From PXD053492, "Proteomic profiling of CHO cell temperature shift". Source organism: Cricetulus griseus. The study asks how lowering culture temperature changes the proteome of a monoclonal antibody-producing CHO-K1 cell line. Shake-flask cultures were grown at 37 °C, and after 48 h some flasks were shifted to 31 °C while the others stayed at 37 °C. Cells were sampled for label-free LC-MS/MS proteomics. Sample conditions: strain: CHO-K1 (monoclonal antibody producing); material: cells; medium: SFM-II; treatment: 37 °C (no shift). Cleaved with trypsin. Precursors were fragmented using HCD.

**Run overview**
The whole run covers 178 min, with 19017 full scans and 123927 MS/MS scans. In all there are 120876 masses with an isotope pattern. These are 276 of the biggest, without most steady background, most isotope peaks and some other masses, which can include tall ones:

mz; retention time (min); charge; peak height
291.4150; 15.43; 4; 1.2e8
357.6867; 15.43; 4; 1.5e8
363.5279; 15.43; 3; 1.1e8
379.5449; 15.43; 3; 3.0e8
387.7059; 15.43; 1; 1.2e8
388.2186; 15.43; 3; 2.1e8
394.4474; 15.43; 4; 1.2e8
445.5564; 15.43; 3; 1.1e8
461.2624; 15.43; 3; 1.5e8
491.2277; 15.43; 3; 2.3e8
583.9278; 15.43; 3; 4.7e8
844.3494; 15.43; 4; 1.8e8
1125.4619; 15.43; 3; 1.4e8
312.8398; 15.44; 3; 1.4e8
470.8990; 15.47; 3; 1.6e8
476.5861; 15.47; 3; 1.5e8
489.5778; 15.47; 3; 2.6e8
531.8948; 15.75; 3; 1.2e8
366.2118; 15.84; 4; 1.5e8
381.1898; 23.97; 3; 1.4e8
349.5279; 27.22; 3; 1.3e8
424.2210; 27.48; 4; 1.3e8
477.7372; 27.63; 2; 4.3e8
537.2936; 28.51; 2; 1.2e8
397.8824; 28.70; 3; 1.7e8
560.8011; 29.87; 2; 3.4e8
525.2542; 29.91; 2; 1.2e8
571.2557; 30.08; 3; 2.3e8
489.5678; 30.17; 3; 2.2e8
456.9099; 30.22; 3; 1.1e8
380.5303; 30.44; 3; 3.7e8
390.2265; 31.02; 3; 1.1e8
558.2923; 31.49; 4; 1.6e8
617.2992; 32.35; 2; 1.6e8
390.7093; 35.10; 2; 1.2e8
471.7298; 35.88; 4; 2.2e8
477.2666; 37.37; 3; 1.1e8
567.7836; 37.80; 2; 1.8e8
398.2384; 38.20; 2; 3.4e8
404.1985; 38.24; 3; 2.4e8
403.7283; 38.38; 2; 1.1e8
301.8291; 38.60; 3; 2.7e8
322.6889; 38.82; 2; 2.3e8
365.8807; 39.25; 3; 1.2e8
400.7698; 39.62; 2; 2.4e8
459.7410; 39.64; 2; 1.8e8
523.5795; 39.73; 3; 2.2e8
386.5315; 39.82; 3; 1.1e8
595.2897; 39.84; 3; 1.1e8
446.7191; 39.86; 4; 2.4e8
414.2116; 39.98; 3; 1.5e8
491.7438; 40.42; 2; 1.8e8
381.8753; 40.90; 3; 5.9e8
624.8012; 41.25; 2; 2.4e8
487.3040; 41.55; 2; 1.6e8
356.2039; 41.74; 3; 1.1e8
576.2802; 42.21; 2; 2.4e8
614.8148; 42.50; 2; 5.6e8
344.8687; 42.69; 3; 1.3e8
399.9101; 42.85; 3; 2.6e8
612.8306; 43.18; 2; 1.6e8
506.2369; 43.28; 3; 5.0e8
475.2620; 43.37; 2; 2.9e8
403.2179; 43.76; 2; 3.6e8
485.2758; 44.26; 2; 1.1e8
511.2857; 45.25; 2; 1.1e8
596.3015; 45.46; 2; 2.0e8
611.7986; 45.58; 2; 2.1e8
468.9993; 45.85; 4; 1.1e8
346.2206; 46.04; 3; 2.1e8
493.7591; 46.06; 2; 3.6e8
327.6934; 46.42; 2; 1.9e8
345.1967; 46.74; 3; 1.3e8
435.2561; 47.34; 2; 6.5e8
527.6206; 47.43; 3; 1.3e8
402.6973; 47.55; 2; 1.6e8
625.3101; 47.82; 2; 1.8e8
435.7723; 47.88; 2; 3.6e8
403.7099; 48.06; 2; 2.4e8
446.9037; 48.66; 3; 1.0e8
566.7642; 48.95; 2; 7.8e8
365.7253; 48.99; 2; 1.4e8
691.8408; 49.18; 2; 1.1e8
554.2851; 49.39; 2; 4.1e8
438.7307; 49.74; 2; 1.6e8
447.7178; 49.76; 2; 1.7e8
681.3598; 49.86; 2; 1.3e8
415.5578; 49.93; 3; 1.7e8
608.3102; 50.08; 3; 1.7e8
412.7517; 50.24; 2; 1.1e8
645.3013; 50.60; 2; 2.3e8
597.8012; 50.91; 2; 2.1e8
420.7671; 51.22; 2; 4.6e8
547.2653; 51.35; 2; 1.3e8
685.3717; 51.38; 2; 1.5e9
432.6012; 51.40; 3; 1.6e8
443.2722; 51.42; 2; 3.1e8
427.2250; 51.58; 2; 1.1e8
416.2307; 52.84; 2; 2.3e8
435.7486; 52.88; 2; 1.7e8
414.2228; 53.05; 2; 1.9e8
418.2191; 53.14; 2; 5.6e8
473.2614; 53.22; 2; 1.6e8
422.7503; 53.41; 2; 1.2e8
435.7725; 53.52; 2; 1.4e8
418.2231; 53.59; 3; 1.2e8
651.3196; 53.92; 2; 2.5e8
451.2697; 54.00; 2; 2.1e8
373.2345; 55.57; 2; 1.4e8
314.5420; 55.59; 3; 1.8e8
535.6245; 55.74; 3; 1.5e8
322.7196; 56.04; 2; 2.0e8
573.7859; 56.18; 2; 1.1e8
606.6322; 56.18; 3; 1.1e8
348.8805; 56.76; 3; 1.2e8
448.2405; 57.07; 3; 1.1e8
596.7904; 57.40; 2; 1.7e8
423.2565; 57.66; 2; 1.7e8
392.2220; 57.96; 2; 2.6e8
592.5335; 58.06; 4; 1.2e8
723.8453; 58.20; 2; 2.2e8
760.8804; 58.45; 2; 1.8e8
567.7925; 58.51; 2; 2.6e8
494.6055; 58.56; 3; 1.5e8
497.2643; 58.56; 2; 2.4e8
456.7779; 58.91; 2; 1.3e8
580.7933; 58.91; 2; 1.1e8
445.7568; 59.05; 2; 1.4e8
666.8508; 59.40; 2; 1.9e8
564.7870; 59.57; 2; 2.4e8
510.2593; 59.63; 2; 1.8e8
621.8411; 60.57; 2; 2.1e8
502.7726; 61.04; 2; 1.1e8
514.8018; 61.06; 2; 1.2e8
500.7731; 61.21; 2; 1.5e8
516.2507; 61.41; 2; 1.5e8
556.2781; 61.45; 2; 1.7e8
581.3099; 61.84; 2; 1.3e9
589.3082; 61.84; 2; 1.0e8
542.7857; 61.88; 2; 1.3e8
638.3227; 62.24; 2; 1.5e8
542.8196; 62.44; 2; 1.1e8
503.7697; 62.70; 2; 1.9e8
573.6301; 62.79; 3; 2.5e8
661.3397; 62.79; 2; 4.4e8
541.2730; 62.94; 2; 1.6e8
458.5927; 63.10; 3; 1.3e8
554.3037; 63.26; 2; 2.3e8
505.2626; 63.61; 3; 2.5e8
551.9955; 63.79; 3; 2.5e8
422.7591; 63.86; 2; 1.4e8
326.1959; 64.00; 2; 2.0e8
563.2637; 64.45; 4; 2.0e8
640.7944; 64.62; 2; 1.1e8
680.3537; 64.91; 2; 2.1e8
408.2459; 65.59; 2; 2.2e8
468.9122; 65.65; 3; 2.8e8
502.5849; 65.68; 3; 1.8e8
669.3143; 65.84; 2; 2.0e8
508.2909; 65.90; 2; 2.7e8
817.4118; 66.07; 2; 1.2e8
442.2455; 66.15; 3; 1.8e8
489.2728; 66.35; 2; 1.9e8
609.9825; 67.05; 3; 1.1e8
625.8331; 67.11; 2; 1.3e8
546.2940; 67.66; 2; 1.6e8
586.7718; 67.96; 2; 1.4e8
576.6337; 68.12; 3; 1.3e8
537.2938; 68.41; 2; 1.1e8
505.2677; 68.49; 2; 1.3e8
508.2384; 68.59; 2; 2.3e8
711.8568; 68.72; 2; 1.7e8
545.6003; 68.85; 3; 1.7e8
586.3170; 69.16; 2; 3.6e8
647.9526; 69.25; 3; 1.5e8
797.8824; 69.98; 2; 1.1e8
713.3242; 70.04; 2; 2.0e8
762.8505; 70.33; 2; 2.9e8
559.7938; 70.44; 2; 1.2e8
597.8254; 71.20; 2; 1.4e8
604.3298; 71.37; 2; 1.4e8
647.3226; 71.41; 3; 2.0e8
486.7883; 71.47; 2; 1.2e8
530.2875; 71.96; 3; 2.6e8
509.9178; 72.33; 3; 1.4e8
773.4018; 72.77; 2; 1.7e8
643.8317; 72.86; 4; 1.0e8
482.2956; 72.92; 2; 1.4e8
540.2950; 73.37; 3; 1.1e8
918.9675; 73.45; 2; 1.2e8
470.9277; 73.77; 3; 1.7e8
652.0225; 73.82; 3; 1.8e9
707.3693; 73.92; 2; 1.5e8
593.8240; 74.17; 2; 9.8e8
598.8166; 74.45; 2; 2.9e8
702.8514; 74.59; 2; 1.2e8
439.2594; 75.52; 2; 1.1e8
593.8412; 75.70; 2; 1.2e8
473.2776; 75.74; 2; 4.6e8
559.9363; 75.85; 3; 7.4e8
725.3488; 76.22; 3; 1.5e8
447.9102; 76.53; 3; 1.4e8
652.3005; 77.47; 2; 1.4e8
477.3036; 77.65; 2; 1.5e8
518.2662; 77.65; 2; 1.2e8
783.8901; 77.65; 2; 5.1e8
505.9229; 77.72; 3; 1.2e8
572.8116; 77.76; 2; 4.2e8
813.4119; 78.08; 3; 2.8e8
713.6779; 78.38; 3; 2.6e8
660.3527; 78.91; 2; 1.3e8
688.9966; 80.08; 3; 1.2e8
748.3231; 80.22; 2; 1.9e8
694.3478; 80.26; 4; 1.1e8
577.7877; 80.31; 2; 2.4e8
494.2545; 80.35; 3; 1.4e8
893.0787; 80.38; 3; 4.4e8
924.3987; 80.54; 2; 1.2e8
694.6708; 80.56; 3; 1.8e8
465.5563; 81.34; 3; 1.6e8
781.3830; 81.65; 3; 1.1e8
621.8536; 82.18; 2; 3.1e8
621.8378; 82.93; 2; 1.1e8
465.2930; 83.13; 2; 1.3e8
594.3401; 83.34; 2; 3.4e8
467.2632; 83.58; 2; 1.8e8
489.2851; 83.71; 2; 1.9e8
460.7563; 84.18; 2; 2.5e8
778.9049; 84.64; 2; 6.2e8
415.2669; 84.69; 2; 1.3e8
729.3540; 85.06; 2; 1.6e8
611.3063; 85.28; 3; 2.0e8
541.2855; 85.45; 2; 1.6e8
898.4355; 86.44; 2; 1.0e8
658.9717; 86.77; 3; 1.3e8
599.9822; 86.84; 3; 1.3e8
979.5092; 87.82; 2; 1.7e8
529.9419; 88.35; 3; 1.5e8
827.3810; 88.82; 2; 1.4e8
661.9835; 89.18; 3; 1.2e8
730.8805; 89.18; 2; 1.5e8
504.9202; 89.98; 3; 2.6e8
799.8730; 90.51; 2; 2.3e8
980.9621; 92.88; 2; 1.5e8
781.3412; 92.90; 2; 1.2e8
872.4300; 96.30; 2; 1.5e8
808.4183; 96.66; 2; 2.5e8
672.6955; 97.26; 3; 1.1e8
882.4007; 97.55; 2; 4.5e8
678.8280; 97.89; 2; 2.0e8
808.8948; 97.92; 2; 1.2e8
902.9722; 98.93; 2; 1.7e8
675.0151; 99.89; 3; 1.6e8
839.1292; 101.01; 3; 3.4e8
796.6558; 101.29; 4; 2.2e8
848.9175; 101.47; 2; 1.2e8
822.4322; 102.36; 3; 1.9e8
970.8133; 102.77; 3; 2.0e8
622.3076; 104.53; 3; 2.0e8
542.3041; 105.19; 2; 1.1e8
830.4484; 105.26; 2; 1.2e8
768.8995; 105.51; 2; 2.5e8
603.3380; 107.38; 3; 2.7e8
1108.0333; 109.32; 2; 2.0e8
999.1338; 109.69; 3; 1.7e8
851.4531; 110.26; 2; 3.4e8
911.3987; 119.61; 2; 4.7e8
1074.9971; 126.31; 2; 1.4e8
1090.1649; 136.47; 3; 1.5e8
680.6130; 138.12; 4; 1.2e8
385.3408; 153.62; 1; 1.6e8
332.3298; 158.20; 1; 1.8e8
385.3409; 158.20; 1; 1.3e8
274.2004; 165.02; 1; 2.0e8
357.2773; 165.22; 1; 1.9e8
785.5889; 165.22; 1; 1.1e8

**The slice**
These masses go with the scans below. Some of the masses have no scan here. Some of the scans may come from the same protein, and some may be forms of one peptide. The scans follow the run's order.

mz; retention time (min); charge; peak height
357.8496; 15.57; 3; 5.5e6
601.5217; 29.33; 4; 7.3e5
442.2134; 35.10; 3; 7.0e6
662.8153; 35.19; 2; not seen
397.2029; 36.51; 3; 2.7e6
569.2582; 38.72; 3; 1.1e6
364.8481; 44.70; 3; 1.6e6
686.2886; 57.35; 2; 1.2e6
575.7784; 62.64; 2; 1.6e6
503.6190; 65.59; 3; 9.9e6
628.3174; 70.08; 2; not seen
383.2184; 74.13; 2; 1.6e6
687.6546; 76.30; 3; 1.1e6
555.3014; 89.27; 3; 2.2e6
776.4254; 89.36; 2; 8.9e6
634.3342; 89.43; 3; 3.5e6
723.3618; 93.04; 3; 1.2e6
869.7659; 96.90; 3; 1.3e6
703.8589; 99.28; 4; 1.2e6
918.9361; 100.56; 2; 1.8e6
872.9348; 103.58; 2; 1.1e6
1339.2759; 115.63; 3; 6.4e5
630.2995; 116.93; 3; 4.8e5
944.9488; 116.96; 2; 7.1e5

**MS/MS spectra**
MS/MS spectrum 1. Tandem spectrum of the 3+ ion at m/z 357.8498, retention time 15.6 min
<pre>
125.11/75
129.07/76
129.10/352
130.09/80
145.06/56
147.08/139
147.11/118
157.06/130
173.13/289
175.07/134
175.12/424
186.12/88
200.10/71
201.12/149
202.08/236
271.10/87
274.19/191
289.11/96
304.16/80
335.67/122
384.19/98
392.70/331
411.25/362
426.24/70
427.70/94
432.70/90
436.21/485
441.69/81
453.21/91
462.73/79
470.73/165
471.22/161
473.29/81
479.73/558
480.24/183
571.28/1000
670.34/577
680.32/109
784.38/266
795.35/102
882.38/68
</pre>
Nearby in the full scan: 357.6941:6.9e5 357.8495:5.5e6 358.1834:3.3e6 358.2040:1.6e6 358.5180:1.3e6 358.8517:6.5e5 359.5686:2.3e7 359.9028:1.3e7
Peak assignments: 175.12: y1, 274.19: y2, 411.25: y3, 571.28: y4, 670.34: y5, 335.67: y5^2+, 784.38: y6, 392.70: y6^2+, 436.21: y7^2+, 479.73: y8^2+, 201.12: b2, 427.70: y7-NH3^2+, 470.73: y8-H2O^2+, 471.22: y8-NH3^2+, 384.19: b4-H2O, 173.13: a2, 147.08: internal SS-CO, 157.06: internal SS-H2O, 175.07: internal SS, 202.08: internal SN, 271.10: internal SSN-H2O, 289.11: internal SSN
Possible peptides:
- LSSNVC[Carbamidomethyl]HVR, 0.99

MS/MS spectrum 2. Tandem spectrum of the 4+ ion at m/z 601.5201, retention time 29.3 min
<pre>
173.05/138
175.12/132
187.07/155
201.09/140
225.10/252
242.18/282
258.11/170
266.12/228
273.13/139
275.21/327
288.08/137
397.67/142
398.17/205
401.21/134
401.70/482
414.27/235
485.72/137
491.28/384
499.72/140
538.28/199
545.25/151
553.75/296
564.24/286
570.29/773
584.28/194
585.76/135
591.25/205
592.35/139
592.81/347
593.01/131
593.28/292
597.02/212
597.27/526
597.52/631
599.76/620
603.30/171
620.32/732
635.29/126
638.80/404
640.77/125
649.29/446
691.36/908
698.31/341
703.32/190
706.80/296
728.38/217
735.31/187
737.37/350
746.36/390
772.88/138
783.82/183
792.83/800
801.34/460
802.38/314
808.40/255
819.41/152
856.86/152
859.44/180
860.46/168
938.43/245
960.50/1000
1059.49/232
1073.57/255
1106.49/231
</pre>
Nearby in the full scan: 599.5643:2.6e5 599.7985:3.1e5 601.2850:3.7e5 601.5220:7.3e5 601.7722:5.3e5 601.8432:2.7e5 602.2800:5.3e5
Peak assignments: 275.21: y2, 491.28: y4, 620.32: y5, 691.36: y6, 819.41: y7, 1106.49: y10, 553.75: y10^2+, 638.80: y12^2+, 703.32: y13^2+, 225.10: b2, 698.31: b6, 499.72: b8^2+, 564.24: b9^2+, 599.76: b10^2+, 649.29: b11^2+, 706.80: b12^2+, 735.31: b13^2+, 792.83: b14^2+, 856.86: b15^2+, 603.30: y5-NH3, 802.38: y7-NH3, 401.21: y7-H2O^2+, 401.70: y7-NH3^2+, 397.67: b7-H2O^2+, 398.17: b7-NH3^2+, 591.25: b10-NH3^2+, 640.77: b11-NH3^2+, 783.82: b14-H2O^2+, 597.02: parent-H2O^4+, 597.27: parent-NH3^4+, 173.05: internal DG, 201.09: internal EA, 288.08: internal DGD, 597.52: parent-NH3^4+ isotope
Possible peptides:
- HSESEKNWEAVDGDQAESEKK, 0.99

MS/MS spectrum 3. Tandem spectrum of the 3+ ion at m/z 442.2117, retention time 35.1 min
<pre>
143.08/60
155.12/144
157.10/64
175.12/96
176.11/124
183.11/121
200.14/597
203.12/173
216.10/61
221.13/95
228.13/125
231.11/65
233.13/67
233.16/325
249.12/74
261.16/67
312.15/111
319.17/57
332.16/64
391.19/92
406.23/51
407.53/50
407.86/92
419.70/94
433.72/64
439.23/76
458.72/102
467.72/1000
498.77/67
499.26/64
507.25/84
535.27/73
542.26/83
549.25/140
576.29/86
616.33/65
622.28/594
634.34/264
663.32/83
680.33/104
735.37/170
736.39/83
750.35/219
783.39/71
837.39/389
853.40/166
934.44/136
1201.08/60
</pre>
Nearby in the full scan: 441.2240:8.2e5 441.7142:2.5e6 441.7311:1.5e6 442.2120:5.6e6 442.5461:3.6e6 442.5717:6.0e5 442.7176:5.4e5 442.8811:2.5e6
Peak assignments: 175.12: y1, 439.23: y3, 576.29: y4, 663.32: y5, 332.16: y5^2+, 750.35: y6, 837.39: y7, 934.44: y8, 467.72: y8^2+, 312.15: y8^3+, 549.25: y9^2+, 228.13: b2, 391.19: b3, 458.72: y8-H2O^2+, 200.14: a2
Possible peptides:
- NLYPSSSHYTR, 0.99

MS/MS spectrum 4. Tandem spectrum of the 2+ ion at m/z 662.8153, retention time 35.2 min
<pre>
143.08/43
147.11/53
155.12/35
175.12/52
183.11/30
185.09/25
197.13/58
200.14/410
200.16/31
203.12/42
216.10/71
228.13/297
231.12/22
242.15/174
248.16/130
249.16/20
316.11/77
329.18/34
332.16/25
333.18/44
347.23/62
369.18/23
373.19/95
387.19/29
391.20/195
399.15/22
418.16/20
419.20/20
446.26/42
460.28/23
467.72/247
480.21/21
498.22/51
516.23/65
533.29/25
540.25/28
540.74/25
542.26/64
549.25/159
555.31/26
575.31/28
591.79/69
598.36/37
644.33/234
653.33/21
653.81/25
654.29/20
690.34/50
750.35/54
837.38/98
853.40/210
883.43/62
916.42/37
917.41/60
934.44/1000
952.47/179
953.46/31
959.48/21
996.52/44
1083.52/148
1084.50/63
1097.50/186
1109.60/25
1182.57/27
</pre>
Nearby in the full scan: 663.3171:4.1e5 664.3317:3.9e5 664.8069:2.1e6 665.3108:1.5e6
The same neutral mass as scan 3, at another charge and at about the same time. Shared peaks include scan 3's b3, y1, y5^2+, y6, y7, y8, y8^2+ and y9^2+.
Peak assignments: 175.12: y1, 332.16: y5^2+, 750.35: y6, 837.38: y7, 419.20: y7^2+, 934.44: y8, 467.72: y8^2+, 1097.50: y9, 549.25: y9^2+, 228.13: b2, 391.20: b3, 916.42: y8-H2O, 917.41: y8-NH3, 540.74: y9-NH3^2+, 373.19: b3-H2O, 516.23: b9-H2O^2+, 200.14: a2, 653.81: parent-H2O^2+, 185.09: internal PS
Possible peptides:
- NLYPSSSHYTR, 0.99
Probable second peptide in the scan: SQLLGSAHEVQR, charge 2, m/z 662.85; its peaks: 216.10: b2, 329.18: b3, 883.43: y8, 996.52: y9, 1109.60: y10

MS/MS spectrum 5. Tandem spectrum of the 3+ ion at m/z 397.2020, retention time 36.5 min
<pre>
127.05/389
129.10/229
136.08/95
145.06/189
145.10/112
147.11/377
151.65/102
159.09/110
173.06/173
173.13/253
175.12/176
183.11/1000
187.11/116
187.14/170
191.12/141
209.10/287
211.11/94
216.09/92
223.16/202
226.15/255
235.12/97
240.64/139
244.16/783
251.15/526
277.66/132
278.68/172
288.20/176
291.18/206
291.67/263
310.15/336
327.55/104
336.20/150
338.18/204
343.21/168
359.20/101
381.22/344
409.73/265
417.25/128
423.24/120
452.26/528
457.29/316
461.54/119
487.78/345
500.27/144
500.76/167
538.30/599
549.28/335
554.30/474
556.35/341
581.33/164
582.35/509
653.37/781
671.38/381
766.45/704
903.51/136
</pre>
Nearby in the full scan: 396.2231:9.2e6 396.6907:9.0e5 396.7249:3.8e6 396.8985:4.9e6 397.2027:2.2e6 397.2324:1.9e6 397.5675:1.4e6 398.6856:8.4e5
Peak assignments: 147.11: y1, 244.16: y2, 457.29: y4, 556.35: y5, 278.68: y5^2+, 671.38: y6, 336.20: y6^2+, 409.73: y7^2+, 173.06: b2, 129.10: y1-H2O, 226.15: y2-H2O, 653.37: y6-H2O, 500.27: y9-H2O^2+, 500.76: y9-NH3^2+, 145.06: a2
Possible peptides:
- GDQAFDVGRPK, 0.99
Probable second peptide in the scan: ITAHLVHELR, charge 3, m/z 396.90; its peaks: 175.12: y1, 288.20: y2, 417.25: y3, 423.24: b4, 554.30: y4, 766.45: y6, 903.51: y7

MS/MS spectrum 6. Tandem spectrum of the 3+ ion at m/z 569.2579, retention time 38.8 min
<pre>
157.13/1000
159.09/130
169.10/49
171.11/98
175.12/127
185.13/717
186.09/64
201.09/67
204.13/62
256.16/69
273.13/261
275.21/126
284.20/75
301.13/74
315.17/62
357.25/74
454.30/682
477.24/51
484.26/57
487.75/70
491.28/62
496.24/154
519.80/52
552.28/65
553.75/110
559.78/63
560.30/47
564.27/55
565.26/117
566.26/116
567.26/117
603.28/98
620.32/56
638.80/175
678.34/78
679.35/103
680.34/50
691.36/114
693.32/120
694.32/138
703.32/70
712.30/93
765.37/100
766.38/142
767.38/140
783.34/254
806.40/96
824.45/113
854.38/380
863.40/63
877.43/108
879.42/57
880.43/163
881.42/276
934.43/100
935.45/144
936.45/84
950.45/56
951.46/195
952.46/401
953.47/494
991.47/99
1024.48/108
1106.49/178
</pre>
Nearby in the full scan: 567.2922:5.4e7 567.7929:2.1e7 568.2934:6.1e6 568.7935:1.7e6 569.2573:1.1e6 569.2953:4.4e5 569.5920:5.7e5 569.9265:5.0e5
Against scan 2, the neutral mass is about 697.30 Da lighter. The peaks in common include that scan's y2, y4, y5, y6, y10, y10^2+, y12^2+ and y13^2+.
Peak assignments: 275.21: y2, 491.28: y4, 620.32: y5, 691.36: y6, 934.43: y8, 991.47: y9, 496.24: y9^2+, 1106.49: y10, 553.75: y10^2+, 603.28: y11^2+, 638.80: y12^2+, 703.32: y13^2+, 301.13: b2, 694.32: y13-H2O^2+, 273.13: a2, 159.09: W immonium
Possible peptides:
- NWEAVDGDQAESEKK, 0.99
Probable second peptide in the scan: IAVAAQNC[Carbamidomethyl]YK, charge 2, m/z 569.28; its peaks: 185.13: b2, 284.20: b3, 712.30: y5, 783.34: y6, 854.38: y7

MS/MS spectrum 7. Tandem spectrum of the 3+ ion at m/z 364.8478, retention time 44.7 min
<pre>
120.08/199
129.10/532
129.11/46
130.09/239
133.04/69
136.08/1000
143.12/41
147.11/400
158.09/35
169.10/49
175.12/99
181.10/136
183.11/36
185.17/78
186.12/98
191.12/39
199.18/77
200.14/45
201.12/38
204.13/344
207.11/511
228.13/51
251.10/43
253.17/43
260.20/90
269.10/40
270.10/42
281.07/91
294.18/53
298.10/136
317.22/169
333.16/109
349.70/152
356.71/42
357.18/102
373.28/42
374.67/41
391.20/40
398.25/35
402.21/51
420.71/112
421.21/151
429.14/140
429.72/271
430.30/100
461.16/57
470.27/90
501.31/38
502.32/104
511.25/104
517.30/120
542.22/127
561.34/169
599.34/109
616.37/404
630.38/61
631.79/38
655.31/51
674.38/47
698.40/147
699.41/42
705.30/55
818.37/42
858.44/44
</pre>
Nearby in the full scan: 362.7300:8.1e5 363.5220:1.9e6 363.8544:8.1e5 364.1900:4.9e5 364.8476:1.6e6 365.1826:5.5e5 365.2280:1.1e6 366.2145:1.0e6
Peak assignments: 147.11: y1, 204.13: y2, 317.22: y3, 430.30: y4, 561.34: y5, 698.40: y6, 349.70: y6^2+, 858.44: y7, 429.72: y7^2+, 511.25: y8^2+, 129.10: y1-H2O, 130.09: y1-NH3, 186.12: y2-H2O, 421.21: y7-NH3^2+, 207.11: a2, 270.10: internal C[Carbamidomethyl]H-CO, 298.10: internal C[Carbamidomethyl]H, 429.14: internal C[Carbamidomethyl]HM, 461.16: internal YC[Carbamidomethyl]H, 542.22: internal C[Carbamidomethyl]HML, 133.04: C(cam) immonium, 136.08: Y immonium
Possible peptides:
- AYC[Carbamidomethyl]HMLLGK, 0.99

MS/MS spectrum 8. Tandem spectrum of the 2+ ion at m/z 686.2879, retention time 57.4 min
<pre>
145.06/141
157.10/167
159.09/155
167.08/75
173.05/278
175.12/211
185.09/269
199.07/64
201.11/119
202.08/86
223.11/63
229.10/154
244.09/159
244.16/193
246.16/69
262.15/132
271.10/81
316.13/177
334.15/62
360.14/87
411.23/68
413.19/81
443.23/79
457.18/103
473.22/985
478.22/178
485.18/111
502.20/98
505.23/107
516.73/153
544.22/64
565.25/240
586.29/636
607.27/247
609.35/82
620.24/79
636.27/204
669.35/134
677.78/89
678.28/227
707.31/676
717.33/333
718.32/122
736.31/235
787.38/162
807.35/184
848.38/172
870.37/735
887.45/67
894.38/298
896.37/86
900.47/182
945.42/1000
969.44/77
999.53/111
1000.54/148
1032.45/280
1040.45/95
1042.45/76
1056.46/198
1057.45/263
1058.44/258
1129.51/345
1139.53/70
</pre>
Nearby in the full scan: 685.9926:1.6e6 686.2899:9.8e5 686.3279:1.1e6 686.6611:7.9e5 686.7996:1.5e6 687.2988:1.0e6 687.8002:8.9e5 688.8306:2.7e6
Peak assignments: 175.12: y1, 262.15: y2, 505.23: y4, 636.27: y5, 707.31: y6, 870.37: y7, 1056.46: y8, 145.06: b2, 202.08: b3, 316.13: b4, 502.20: b5, 736.31: b7, 485.18: b5-NH3, 677.78: parent-NH3^2+, 159.09: W immonium
Possible peptides:
- SGGNWYAMENSR, 0.99
Probable second peptide in the scan: LKTEEGEIVYSAEESESR, charge 3, m/z 685.99; its peaks: 478.22: y4, 607.27: y5, 787.38: b7, 807.35: y7, 894.38: y8, 900.47: b8, 999.53: b9, 1057.45: y9

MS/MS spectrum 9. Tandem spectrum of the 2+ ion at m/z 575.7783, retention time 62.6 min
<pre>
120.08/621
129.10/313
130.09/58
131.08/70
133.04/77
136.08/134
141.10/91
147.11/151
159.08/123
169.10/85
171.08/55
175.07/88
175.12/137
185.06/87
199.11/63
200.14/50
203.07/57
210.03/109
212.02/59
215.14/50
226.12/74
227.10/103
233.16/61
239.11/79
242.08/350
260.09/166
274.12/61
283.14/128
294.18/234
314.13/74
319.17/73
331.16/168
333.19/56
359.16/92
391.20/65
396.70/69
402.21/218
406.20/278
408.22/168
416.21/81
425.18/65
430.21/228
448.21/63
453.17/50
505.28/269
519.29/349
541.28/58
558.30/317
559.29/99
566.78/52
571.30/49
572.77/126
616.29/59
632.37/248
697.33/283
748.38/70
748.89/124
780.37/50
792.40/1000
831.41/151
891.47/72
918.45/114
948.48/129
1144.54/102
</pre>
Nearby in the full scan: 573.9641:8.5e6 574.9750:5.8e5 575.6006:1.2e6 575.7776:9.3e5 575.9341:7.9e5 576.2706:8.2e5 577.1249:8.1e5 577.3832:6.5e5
Peak assignments: 175.12: y1, 319.17: y3, 406.20: y4, 519.29: y5, 632.37: y6, 792.40: y7, 396.70: y7^2+, 891.47: y8, 948.48: y9, 203.07: b2, 260.09: b3, 359.16: b4, 185.06: b2-H2O, 242.08: b3-H2O, 175.07: a2, 331.16: a4, 566.78: parent-H2O^2+, 430.21: internal GVC[Carbamidomethyl]L, 133.04: C(cam) immonium
Possible peptides:
- DSGVC[Carbamidomethyl]LLSGSR, 0.99
Probable second peptide in the scan: TGFSTSPESPYTHWK, charge 3, m/z 575.60; its peaks: 147.11: y1, 159.08: b2, 333.19: y2, 571.30: y4, 831.41: y6, 918.45: y7, 1144.54: y9

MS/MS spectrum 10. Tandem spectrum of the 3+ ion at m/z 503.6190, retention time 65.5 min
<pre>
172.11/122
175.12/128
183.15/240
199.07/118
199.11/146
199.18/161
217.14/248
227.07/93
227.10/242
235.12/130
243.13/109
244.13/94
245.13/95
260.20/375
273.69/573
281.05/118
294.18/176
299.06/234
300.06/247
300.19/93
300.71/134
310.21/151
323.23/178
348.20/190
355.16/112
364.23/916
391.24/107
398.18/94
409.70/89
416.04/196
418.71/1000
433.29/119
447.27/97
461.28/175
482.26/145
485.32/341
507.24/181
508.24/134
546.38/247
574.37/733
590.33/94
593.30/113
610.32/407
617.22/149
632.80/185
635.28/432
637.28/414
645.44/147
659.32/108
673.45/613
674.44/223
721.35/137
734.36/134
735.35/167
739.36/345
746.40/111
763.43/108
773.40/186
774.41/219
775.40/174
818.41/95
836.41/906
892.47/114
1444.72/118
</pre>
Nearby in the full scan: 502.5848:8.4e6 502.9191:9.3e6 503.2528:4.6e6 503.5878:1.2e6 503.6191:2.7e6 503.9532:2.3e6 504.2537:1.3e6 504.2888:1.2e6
Peak assignments: 294.18: y2, 482.26: y4, 610.32: y5, 739.36: y6, 836.41: y7, 418.71: y7^2+, 364.23: b3, 461.28: b4, 574.37: b5, 673.45: b6, 593.30: y5-NH3, 721.35: y6-H2O, 818.41: y7-H2O, 409.70: y7-H2O^2+, 199.18: a2, 433.29: a4, 546.38: a5, 645.44: a6, 199.11: internal PE-CO, 227.10: internal PE, 235.12: internal HP, 310.21: internal PIV, 348.20: internal LHP, 447.27: internal HPIV
Possible peptides:
- LLHPIVPEQSTFK, 0.99

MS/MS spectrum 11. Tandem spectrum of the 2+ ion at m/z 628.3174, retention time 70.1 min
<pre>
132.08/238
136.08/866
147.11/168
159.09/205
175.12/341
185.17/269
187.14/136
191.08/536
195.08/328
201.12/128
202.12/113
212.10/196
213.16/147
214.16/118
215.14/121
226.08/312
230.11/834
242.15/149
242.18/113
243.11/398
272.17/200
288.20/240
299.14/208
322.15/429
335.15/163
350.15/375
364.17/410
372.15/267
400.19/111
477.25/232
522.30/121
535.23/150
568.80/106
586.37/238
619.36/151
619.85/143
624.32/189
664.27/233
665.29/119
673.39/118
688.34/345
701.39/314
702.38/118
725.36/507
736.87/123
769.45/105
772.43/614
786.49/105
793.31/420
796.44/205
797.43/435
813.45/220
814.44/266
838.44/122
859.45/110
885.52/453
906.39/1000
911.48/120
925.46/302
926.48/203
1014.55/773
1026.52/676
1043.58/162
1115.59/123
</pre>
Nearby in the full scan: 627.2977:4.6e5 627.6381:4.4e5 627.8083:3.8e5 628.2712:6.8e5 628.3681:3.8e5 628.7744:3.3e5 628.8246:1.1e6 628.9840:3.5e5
Peak assignments: 147.11: y1, 364.17: y3, 477.25: y4, 624.32: y5, 725.36: y6, 838.44: y7, 1026.52: y9, 230.11: b2, 568.80: y10-H2O^2+, 212.10: b2-H2O, 400.19: b4-H2O, 202.12: a2
Possible peptides:
- TQTSITFLC[Carbamidomethyl]GK, 0.99

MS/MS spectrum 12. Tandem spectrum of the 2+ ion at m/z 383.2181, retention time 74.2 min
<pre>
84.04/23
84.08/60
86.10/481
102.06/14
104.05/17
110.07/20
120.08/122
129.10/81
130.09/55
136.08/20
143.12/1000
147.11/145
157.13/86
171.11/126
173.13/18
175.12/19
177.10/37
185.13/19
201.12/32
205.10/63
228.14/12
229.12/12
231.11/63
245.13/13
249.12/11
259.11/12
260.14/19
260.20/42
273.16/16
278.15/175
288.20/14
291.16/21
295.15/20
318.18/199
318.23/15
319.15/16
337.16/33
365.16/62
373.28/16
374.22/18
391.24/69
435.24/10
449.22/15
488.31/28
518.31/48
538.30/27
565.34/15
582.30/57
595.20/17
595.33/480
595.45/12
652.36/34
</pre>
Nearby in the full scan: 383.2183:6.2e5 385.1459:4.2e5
Peak assignments: 147.11: y1, 278.15: y2, 391.24: y3, 538.30: y4, 595.33: y5, 171.11: b2, 228.14: b3, 129.10: y1-H2O, 130.09: y1-NH3, 260.14: y2-H2O, 143.12: a2, 177.10: internal GF-CO, 205.10: internal GF, 245.13: internal LM, 318.18: internal IGF, 449.22: internal GFLM, 84.08: K-NH3 immonium, 86.10: L/I immonium, 104.05: M immonium, 120.08: F immonium
Possible peptides:
- GIGFLMK, 0.99

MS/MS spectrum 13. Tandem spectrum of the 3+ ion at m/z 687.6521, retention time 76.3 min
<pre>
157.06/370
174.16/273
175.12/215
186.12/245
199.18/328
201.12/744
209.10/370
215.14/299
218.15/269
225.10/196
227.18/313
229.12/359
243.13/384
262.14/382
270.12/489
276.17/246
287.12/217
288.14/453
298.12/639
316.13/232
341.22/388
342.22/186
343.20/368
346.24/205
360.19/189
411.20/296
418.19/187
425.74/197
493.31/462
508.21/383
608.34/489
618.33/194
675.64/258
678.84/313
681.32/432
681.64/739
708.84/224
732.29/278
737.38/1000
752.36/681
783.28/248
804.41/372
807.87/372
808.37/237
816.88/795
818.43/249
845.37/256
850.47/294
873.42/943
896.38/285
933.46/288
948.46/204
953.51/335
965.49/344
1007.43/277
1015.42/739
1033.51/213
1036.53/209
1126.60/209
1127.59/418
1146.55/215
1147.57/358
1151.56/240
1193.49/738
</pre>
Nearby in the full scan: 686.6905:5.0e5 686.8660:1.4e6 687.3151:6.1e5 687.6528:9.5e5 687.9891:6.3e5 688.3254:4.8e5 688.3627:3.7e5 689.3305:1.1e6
Peak assignments: 262.14: y2, 1015.42: y8, 508.21: y8^2+, 229.12: b2, 818.43: b7, 201.12: a2
Possible peptides:
- DIFKADKEVPC[Carbamidomethyl]YAFDDK, 0.90

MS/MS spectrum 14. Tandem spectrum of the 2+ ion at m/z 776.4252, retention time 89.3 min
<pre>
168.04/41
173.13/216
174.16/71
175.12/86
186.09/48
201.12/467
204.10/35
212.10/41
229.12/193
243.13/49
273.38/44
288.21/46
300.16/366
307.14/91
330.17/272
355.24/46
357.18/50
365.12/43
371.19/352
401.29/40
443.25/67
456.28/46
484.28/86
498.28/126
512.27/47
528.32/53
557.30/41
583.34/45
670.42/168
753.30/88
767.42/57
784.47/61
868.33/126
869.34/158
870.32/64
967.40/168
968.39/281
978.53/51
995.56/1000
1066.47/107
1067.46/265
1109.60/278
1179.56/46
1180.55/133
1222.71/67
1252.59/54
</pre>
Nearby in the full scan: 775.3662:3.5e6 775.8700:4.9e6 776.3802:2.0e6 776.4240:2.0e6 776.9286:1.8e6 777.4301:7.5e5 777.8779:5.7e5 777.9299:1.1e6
Peak assignments: 175.12: y1, 288.21: y2, 401.29: y3, 670.42: y6, 784.47: y7, 995.56: y9, 498.28: y9^2+, 1109.60: y10, 201.12: b2, 330.17: b3, 443.25: b4, 557.30: b5, 978.53: y9-NH3, 173.13: a2, 767.42: parent-H2O^2+, 212.10: internal NP, 243.13: internal LE, 357.18: internal ELN
Possible peptides:
- SLELNPNNPTAILR, 0.99

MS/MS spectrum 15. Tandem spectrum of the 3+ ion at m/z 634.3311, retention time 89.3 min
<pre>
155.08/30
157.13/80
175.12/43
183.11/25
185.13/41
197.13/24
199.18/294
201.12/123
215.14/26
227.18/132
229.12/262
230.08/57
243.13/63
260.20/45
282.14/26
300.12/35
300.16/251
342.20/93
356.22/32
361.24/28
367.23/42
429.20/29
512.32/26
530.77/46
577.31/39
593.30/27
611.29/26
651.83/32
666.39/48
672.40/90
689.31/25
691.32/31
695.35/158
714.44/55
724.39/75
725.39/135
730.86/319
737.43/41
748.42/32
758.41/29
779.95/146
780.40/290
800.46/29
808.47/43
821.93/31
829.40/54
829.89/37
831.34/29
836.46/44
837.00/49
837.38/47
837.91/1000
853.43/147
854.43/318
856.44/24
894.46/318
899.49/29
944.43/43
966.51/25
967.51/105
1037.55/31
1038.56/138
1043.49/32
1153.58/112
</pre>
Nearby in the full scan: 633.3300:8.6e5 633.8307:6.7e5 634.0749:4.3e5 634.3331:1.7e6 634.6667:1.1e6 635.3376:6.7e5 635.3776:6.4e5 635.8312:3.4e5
Peak assignments: 175.12: y1, 530.77: y8^2+, 651.83: y10^2+, 695.35: y11^2+, 730.86: y12^2+, 780.40: y13^2+, 837.91: y14^2+, 894.46: y15^2+, 227.18: b2, 342.20: b3, 831.34: y6-NH3, 944.43: y7-NH3, 1043.49: y8-NH3, 829.40: y14-NH3^2+, 199.18: a2, 183.11: internal SL-H2O, 201.12: internal SL, 215.14: internal LE-CO, 243.13: internal LE
Possible peptides:
- ILDVASLEVLNEC[Carbamidomethyl]NRR, 0.99
Probable second peptide in the scan: LDAIEFTDTIK, charge 2, m/z 633.33; its peaks: 229.12: b2, 260.20: y2, 300.16: b3, 724.39: y6, 853.43: y7, 966.51: y8, 1037.55: y9

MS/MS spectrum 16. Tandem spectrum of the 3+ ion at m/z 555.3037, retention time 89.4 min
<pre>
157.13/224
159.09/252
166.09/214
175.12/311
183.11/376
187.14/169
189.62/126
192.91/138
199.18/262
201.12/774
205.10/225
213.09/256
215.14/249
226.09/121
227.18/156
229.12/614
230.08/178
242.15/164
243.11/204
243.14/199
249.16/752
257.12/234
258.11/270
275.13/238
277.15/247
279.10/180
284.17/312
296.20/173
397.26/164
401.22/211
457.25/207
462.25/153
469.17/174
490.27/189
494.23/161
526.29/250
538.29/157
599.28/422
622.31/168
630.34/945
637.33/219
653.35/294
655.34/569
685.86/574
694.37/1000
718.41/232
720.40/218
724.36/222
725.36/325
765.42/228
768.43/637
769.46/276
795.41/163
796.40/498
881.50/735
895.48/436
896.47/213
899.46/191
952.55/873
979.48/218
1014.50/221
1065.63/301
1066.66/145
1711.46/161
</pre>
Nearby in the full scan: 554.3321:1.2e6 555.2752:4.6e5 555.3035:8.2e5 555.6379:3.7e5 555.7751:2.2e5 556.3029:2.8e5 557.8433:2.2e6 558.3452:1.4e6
Peak assignments: 284.17: y2, 397.26: y3, 526.29: y4, 655.34: y5, 768.43: y6, 881.50: y7, 952.55: y8, 1065.63: y9, 718.41: y13^2+, 229.12: b2, 599.28: b6, 896.47: b9, 637.33: y5-H2O, 201.12: a2, 243.11: internal AGN
Possible peptides:
- LDAGNQLALIEELHK, 0.99

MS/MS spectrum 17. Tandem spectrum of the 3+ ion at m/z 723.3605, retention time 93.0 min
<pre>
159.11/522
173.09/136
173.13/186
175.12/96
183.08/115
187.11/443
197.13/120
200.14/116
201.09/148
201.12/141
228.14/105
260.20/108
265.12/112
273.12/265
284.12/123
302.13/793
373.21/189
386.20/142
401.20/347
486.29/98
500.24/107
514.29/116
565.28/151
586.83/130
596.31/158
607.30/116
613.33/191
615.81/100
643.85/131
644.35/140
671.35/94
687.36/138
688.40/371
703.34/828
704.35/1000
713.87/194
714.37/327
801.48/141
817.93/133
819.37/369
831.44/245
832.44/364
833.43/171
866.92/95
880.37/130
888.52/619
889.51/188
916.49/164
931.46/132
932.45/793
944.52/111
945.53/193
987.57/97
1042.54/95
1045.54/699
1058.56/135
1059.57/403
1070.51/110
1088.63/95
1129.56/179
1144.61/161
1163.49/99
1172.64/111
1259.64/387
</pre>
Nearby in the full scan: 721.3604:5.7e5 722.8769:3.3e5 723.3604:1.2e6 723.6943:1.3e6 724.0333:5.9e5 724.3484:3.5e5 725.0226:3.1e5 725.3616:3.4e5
Peak assignments: 159.11: y3^2+, 688.40: y7, 801.48: y8, 888.52: y9, 987.57: y10, 1088.63: y11, 880.37: b8, 200.14: y2-H2O, 201.12: y2-NH3, 1163.49: b11-H2O, 265.12: a2
Possible peptides:
- YENSEGSLAETVSISNLGVAK, 0.90
Probable second peptide in the scan: SVDVILDDDLVDK, charge 2, m/z 723.37; its peaks: 187.11: b2, 302.13: b3, 401.20: b4, 514.29: b5, 704.35: y6, 819.37: y7, 932.45: y8, 1045.54: y9, 1144.61: y10, 1259.64: y11

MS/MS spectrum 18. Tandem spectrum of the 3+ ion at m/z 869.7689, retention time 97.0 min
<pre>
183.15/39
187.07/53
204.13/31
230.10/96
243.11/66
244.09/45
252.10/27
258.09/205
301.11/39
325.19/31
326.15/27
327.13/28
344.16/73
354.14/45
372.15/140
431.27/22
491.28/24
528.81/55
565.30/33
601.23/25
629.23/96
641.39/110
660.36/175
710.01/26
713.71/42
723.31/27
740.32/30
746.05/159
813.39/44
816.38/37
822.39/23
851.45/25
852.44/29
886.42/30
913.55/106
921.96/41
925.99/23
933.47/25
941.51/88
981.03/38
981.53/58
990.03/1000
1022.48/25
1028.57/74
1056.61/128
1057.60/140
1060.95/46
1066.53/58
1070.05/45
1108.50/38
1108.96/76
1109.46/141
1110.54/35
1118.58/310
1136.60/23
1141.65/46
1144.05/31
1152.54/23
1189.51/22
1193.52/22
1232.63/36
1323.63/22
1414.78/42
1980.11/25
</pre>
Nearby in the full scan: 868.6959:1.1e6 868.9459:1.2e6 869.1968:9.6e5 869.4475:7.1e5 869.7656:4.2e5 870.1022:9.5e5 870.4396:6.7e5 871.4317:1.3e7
Peak assignments: 204.13: y2, 641.39: y6, 913.55: y9, 1028.57: y10, 1141.65: y11, 1414.78: y13, 941.51: y18^2+, 990.03: y19^2+, 1070.05: y20^2+, 1118.58: y21^2+, 243.11: b4, 372.15: b5, 629.23: b7, 1193.52: b13, 981.03: y19-H2O^2+, 981.53: y19-NH3^2+, 354.14: b5-H2O, 344.16: a5, 187.07: internal GE, 230.10: internal PC[Carbamidomethyl]-CO, 244.09: internal GGE, 258.09: internal PC[Carbamidomethyl], 301.11: internal GGGE, 325.19: internal PLN, 565.30: internal PPEAAV
Possible peptides:
- AGGGEPC[Carbamidomethyl]PPEAAVC[Carbamidomethyl]LLDGSKPLNLGK, 0.90

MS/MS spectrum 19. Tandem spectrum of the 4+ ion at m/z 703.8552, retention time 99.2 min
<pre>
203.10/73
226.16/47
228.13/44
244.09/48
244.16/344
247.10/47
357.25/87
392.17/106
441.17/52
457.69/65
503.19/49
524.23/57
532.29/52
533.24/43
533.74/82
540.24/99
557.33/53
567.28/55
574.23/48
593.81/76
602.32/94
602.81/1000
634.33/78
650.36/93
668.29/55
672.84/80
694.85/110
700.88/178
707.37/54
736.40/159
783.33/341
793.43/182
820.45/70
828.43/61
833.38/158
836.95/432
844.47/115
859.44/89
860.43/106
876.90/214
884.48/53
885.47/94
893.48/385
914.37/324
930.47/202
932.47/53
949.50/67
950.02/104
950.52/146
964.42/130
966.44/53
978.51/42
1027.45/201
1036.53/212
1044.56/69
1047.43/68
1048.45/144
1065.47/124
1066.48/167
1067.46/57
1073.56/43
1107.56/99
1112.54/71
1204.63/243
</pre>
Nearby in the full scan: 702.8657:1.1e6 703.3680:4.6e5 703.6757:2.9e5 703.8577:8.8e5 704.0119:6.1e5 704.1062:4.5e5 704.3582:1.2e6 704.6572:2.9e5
Peak assignments: 634.33: y6, 844.47: y8, 557.33: y10^2+, 650.36: y12^2+, 700.88: y13^2+, 736.40: y14^2+, 793.43: y15^2+, 836.95: y16^2+, 893.48: y17^2+, 950.02: y18^2+, 441.17: b4, 540.24: b5, 668.29: b6, 783.33: b7, 392.17: b7^2+, 914.37: b8, 457.69: b8^2+, 1027.45: b9, 828.43: y16-NH3^2+, 884.48: y17-H2O^2+, 950.52: y18^2+ isotope
Possible peptides:
- HSSEVQDMILSNATADRIPIAMSGIR, 0.99
Probable second peptide in the scan: RFLDGDEMTLADC[Carbamidomethyl]NLLPK, charge 3, m/z 703.34; its peaks: 244.16: y2, 357.25: y3, 532.29: b4, 833.38: b7, 930.47: y8, 1065.47: b9

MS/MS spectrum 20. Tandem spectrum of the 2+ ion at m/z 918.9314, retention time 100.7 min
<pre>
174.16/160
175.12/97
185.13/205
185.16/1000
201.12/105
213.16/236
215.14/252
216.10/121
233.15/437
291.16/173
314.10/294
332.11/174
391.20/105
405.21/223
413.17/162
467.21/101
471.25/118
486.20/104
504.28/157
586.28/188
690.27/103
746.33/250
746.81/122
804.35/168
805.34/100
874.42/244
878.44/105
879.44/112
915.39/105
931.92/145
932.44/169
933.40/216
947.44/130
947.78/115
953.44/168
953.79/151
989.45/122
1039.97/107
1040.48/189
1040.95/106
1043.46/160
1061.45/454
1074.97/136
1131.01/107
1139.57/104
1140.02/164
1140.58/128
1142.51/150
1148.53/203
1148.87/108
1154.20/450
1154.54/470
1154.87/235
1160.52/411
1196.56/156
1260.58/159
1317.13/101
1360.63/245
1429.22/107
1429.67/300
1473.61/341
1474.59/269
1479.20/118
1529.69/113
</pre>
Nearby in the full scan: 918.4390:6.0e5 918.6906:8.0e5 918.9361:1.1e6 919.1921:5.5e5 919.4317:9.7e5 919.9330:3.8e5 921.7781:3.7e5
Peak assignments: 233.15: y2, 185.13: b2, 471.25: b5, 586.28: b6, 804.35: b8, 933.40: b9, 1061.45: b10, 1160.52: b11, 215.14: y2-H2O, 915.39: b9-H2O, 1142.51: b11-H2O, 1473.61: b14-H2O, 1474.59: b14-NH3, 314.10: internal DDT-H2O, 332.11: internal DDT
Possible peptides:
- LASQADSMEQVDDTILT, 0.99

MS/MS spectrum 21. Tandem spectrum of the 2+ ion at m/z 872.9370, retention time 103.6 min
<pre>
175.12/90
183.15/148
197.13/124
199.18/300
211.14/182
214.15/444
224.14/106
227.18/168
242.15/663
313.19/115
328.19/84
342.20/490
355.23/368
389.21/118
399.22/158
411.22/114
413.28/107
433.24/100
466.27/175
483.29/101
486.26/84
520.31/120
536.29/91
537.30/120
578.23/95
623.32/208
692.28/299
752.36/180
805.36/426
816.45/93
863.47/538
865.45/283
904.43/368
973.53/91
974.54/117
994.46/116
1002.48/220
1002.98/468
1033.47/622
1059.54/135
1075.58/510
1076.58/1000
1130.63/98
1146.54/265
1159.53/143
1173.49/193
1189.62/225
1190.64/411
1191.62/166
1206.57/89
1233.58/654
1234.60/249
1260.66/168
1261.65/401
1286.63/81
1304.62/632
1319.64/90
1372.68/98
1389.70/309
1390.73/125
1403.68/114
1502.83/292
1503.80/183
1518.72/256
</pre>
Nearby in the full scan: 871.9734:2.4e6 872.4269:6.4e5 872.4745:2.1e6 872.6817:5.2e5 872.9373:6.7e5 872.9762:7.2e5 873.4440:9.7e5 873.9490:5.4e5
Relative to scan 15, this peptide measures about 156.11 Da lighter. The peaks in common include that scan's b2, b3 and y1.
Peak assignments: 175.12: y1, 578.23: y4, 692.28: y5, 805.36: y6, 904.43: y7, 1033.47: y8, 1146.54: y9, 1233.58: y10, 1304.62: y11, 1403.68: y12, 1518.72: y13, 227.18: b2, 342.20: b3, 1286.63: y11-H2O, 199.18: a2, 328.19: internal LDV, 399.22: internal LDVA
Possible peptides:
- ILDVASLEVLNEC[Carbamidomethyl]NR, 0.90
Probable second peptide in the scan: QLLQANPILESFGNAK, charge 2, m/z 871.97; its peaks: 242.15: b2, 355.23: b3, 389.21: y4, 483.29: b4, 1075.58: y10, 1189.62: y11, 1260.66: y12

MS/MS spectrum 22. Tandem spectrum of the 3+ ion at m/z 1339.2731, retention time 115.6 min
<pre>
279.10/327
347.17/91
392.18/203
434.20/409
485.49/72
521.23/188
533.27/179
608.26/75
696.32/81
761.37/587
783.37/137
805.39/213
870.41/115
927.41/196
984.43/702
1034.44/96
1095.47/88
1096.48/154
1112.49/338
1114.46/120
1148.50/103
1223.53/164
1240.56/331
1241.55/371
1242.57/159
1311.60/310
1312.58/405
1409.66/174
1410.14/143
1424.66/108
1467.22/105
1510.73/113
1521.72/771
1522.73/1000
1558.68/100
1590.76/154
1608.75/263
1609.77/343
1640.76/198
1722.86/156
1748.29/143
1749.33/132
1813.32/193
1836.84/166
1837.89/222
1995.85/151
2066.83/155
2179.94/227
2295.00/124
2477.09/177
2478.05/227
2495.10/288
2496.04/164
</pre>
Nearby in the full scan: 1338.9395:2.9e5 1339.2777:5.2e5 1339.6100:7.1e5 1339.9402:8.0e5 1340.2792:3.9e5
Peak assignments: 347.17: y3, 434.20: y4, 533.27: y5, 696.32: y6, 783.37: y7, 927.41: y9, 984.43: y10, 1112.49: y11, 1240.56: y12, 1311.60: y13, 1424.66: y14, 1521.72: y15, 761.37: y15^2+, 1608.75: y16, 1836.84: y18, 1409.66: y27^2+, 1748.29: y33^2+, 279.10: b2, 392.18: b3, 521.23: b4, 608.26: b5, 2066.83: b18, 2179.94: b19, 2295.00: b20, 2495.10: b22, 1095.47: y11-NH3, 1223.53: y12-NH3, 1590.76: y16-H2O, 2477.09: b22-H2O, 2478.05: b22-NH3, 1522.73: y15 isotope, 1609.77: y16 isotope
Possible peptides:
- DYLESETC[Carbamidomethyl]SLSSEQ[Deamidated]HDIAIDLSPLAQQGGSSYVSDGR, 0.80
- DYLESETC[Carbamidomethyl]SLSSEQHDIAIDLSPLAQQGGSSYVSDGR via the M+1 peak, 0.10
The 1 Da shift has two readings: isotope or deamidation.

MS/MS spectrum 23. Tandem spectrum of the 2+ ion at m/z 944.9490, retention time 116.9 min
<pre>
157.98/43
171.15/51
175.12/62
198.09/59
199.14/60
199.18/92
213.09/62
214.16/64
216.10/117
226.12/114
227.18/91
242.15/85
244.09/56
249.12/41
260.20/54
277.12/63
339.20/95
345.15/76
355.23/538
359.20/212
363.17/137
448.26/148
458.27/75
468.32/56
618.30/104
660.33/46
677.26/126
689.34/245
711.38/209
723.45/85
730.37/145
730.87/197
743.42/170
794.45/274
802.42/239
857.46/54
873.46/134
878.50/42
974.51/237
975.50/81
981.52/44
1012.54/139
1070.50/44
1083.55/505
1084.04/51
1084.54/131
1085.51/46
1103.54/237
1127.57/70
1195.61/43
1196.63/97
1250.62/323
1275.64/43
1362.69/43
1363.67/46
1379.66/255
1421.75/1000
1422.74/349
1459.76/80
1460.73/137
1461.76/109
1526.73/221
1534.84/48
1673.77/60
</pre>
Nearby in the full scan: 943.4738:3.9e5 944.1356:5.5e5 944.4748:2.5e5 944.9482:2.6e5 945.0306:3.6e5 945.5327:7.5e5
Peak assignments: 175.12: y1, 359.20: y3, 458.27: y4, 618.30: y5, 689.34: y6, 802.42: y7, 873.46: y8, 974.51: y9, 1103.54: y10, 1250.62: y11, 1379.66: y12, 1526.73: y13, 1673.77: y14, 216.10: b2, 363.17: b3, 198.09: b2-H2O, 345.15: b3-H2O
Possible peptides:
- NTFFEFETALAC[Carbamidomethyl]VPSR, 0.99
Probable second peptide in the scan: LIQIPQLPENPPNFLR, charge 2, m/z 945.03; its peaks: 227.18: b2, 355.23: b3, 468.32: b4, 743.42: y6, 857.46: y7, 1083.55: y9, 1421.75: y12, 1534.84: y13

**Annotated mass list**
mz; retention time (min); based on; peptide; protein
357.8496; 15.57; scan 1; LSSNVC[Carbamidomethyl]HVR; Igf2r
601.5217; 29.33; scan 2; HSESEKNWEAVDGDQAESEKK; Igf2r
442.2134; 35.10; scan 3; NLYPSSSHYTR; Sugt1
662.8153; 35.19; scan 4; NLYPSSSHYTR; Sugt1
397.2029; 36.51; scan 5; GDQAFDVGRPK; Igf2r
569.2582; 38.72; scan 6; NWEAVDGDQAESEKK; Igf2r
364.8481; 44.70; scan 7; AYC[Carbamidomethyl]HMLLGK; Sugt1
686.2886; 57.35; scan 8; SGGNWYAMENSR; Igf2r
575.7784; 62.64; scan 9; DSGVC[Carbamidomethyl]LLSGSR; Igf2r
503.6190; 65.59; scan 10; LLHPIVPEQSTFK; Sugt1
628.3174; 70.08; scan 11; TQTSITFLC[Carbamidomethyl]GK; Igf2r
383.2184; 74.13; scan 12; GIGFLMK; Translational activator GCN1-like protein (A0A061I4X0)
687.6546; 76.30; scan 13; DIFKADKEVPC[Carbamidomethyl]YAFDDK; Igf2r
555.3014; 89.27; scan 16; LDAGNQLALIEELHK; Translational activator GCN1-like protein (A0A061I4X0)
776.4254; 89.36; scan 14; SLELNPNNPTAILR; Sugt1
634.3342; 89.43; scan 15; ILDVASLEVLNEC[Carbamidomethyl]NRR; Translational activator GCN1-like protein (A0A061I4X0)
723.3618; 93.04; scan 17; YENSEGSLAETVSISNLGVAK; Igf2r
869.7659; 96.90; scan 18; AGGGEPC[Carbamidomethyl]PPEAAVC[Carbamidomethyl]LLDGSKPLNLGK; Igf2r
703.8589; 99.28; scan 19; HSSEVQDMILSNATADRIPIAMSGIR; Translational activator GCN1-like protein (A0A061I4X0)
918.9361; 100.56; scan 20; LASQADSMEQVDDTILT; Translational activator GCN1-like protein (A0A061I4X0)
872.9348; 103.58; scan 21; ILDVASLEVLNEC[Carbamidomethyl]NR; Translational activator GCN1-like protein (A0A061I4X0)
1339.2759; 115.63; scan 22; DYLESETC[Carbamidomethyl]SLSSEQ[Deamidated]HDIAIDLSPLAQQGGSSYVSDGR (uncertain); Igf2r
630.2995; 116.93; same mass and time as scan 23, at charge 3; NTFFEFETALAC[Carbamidomethyl]VPSR; Igf2r
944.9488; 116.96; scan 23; NTFFEFETALAC[Carbamidomethyl]VPSR; Igf2r

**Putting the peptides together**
- Scans 1, 2, 5, 6, 8, 9, 11, 13, 17, 18, 22 and 23: 12 peptides of Cation-independent mannose-6-phosphate receptor (Igf2r, A0A8C2MX50). These scans cover residues 126-136, 164-180, 239-249, 321-357, 492-512, 790-801, 834-854, 1064-1079, 1265-1273, 1415-1440 and 1853-1863 of its 2491 residues.
- Scans 3, 4, 7, 10 and 14: 4 peptides of Protein SGT1 homolog (Sugt1, A0A8C2MWC2). These scans cover residues 52-60, 71-84, 195-207 and 246-256 of its 336 residues.
- Scans 12, 15, 16, 19, 20 and 21: 6 peptides of Translational activator GCN1-like protein (H671_4g13390, A0A061I4X0). These scans cover residues 2190-2204, 2488-2520, 2618-2633 and 2638-2654 of its 2654 residues.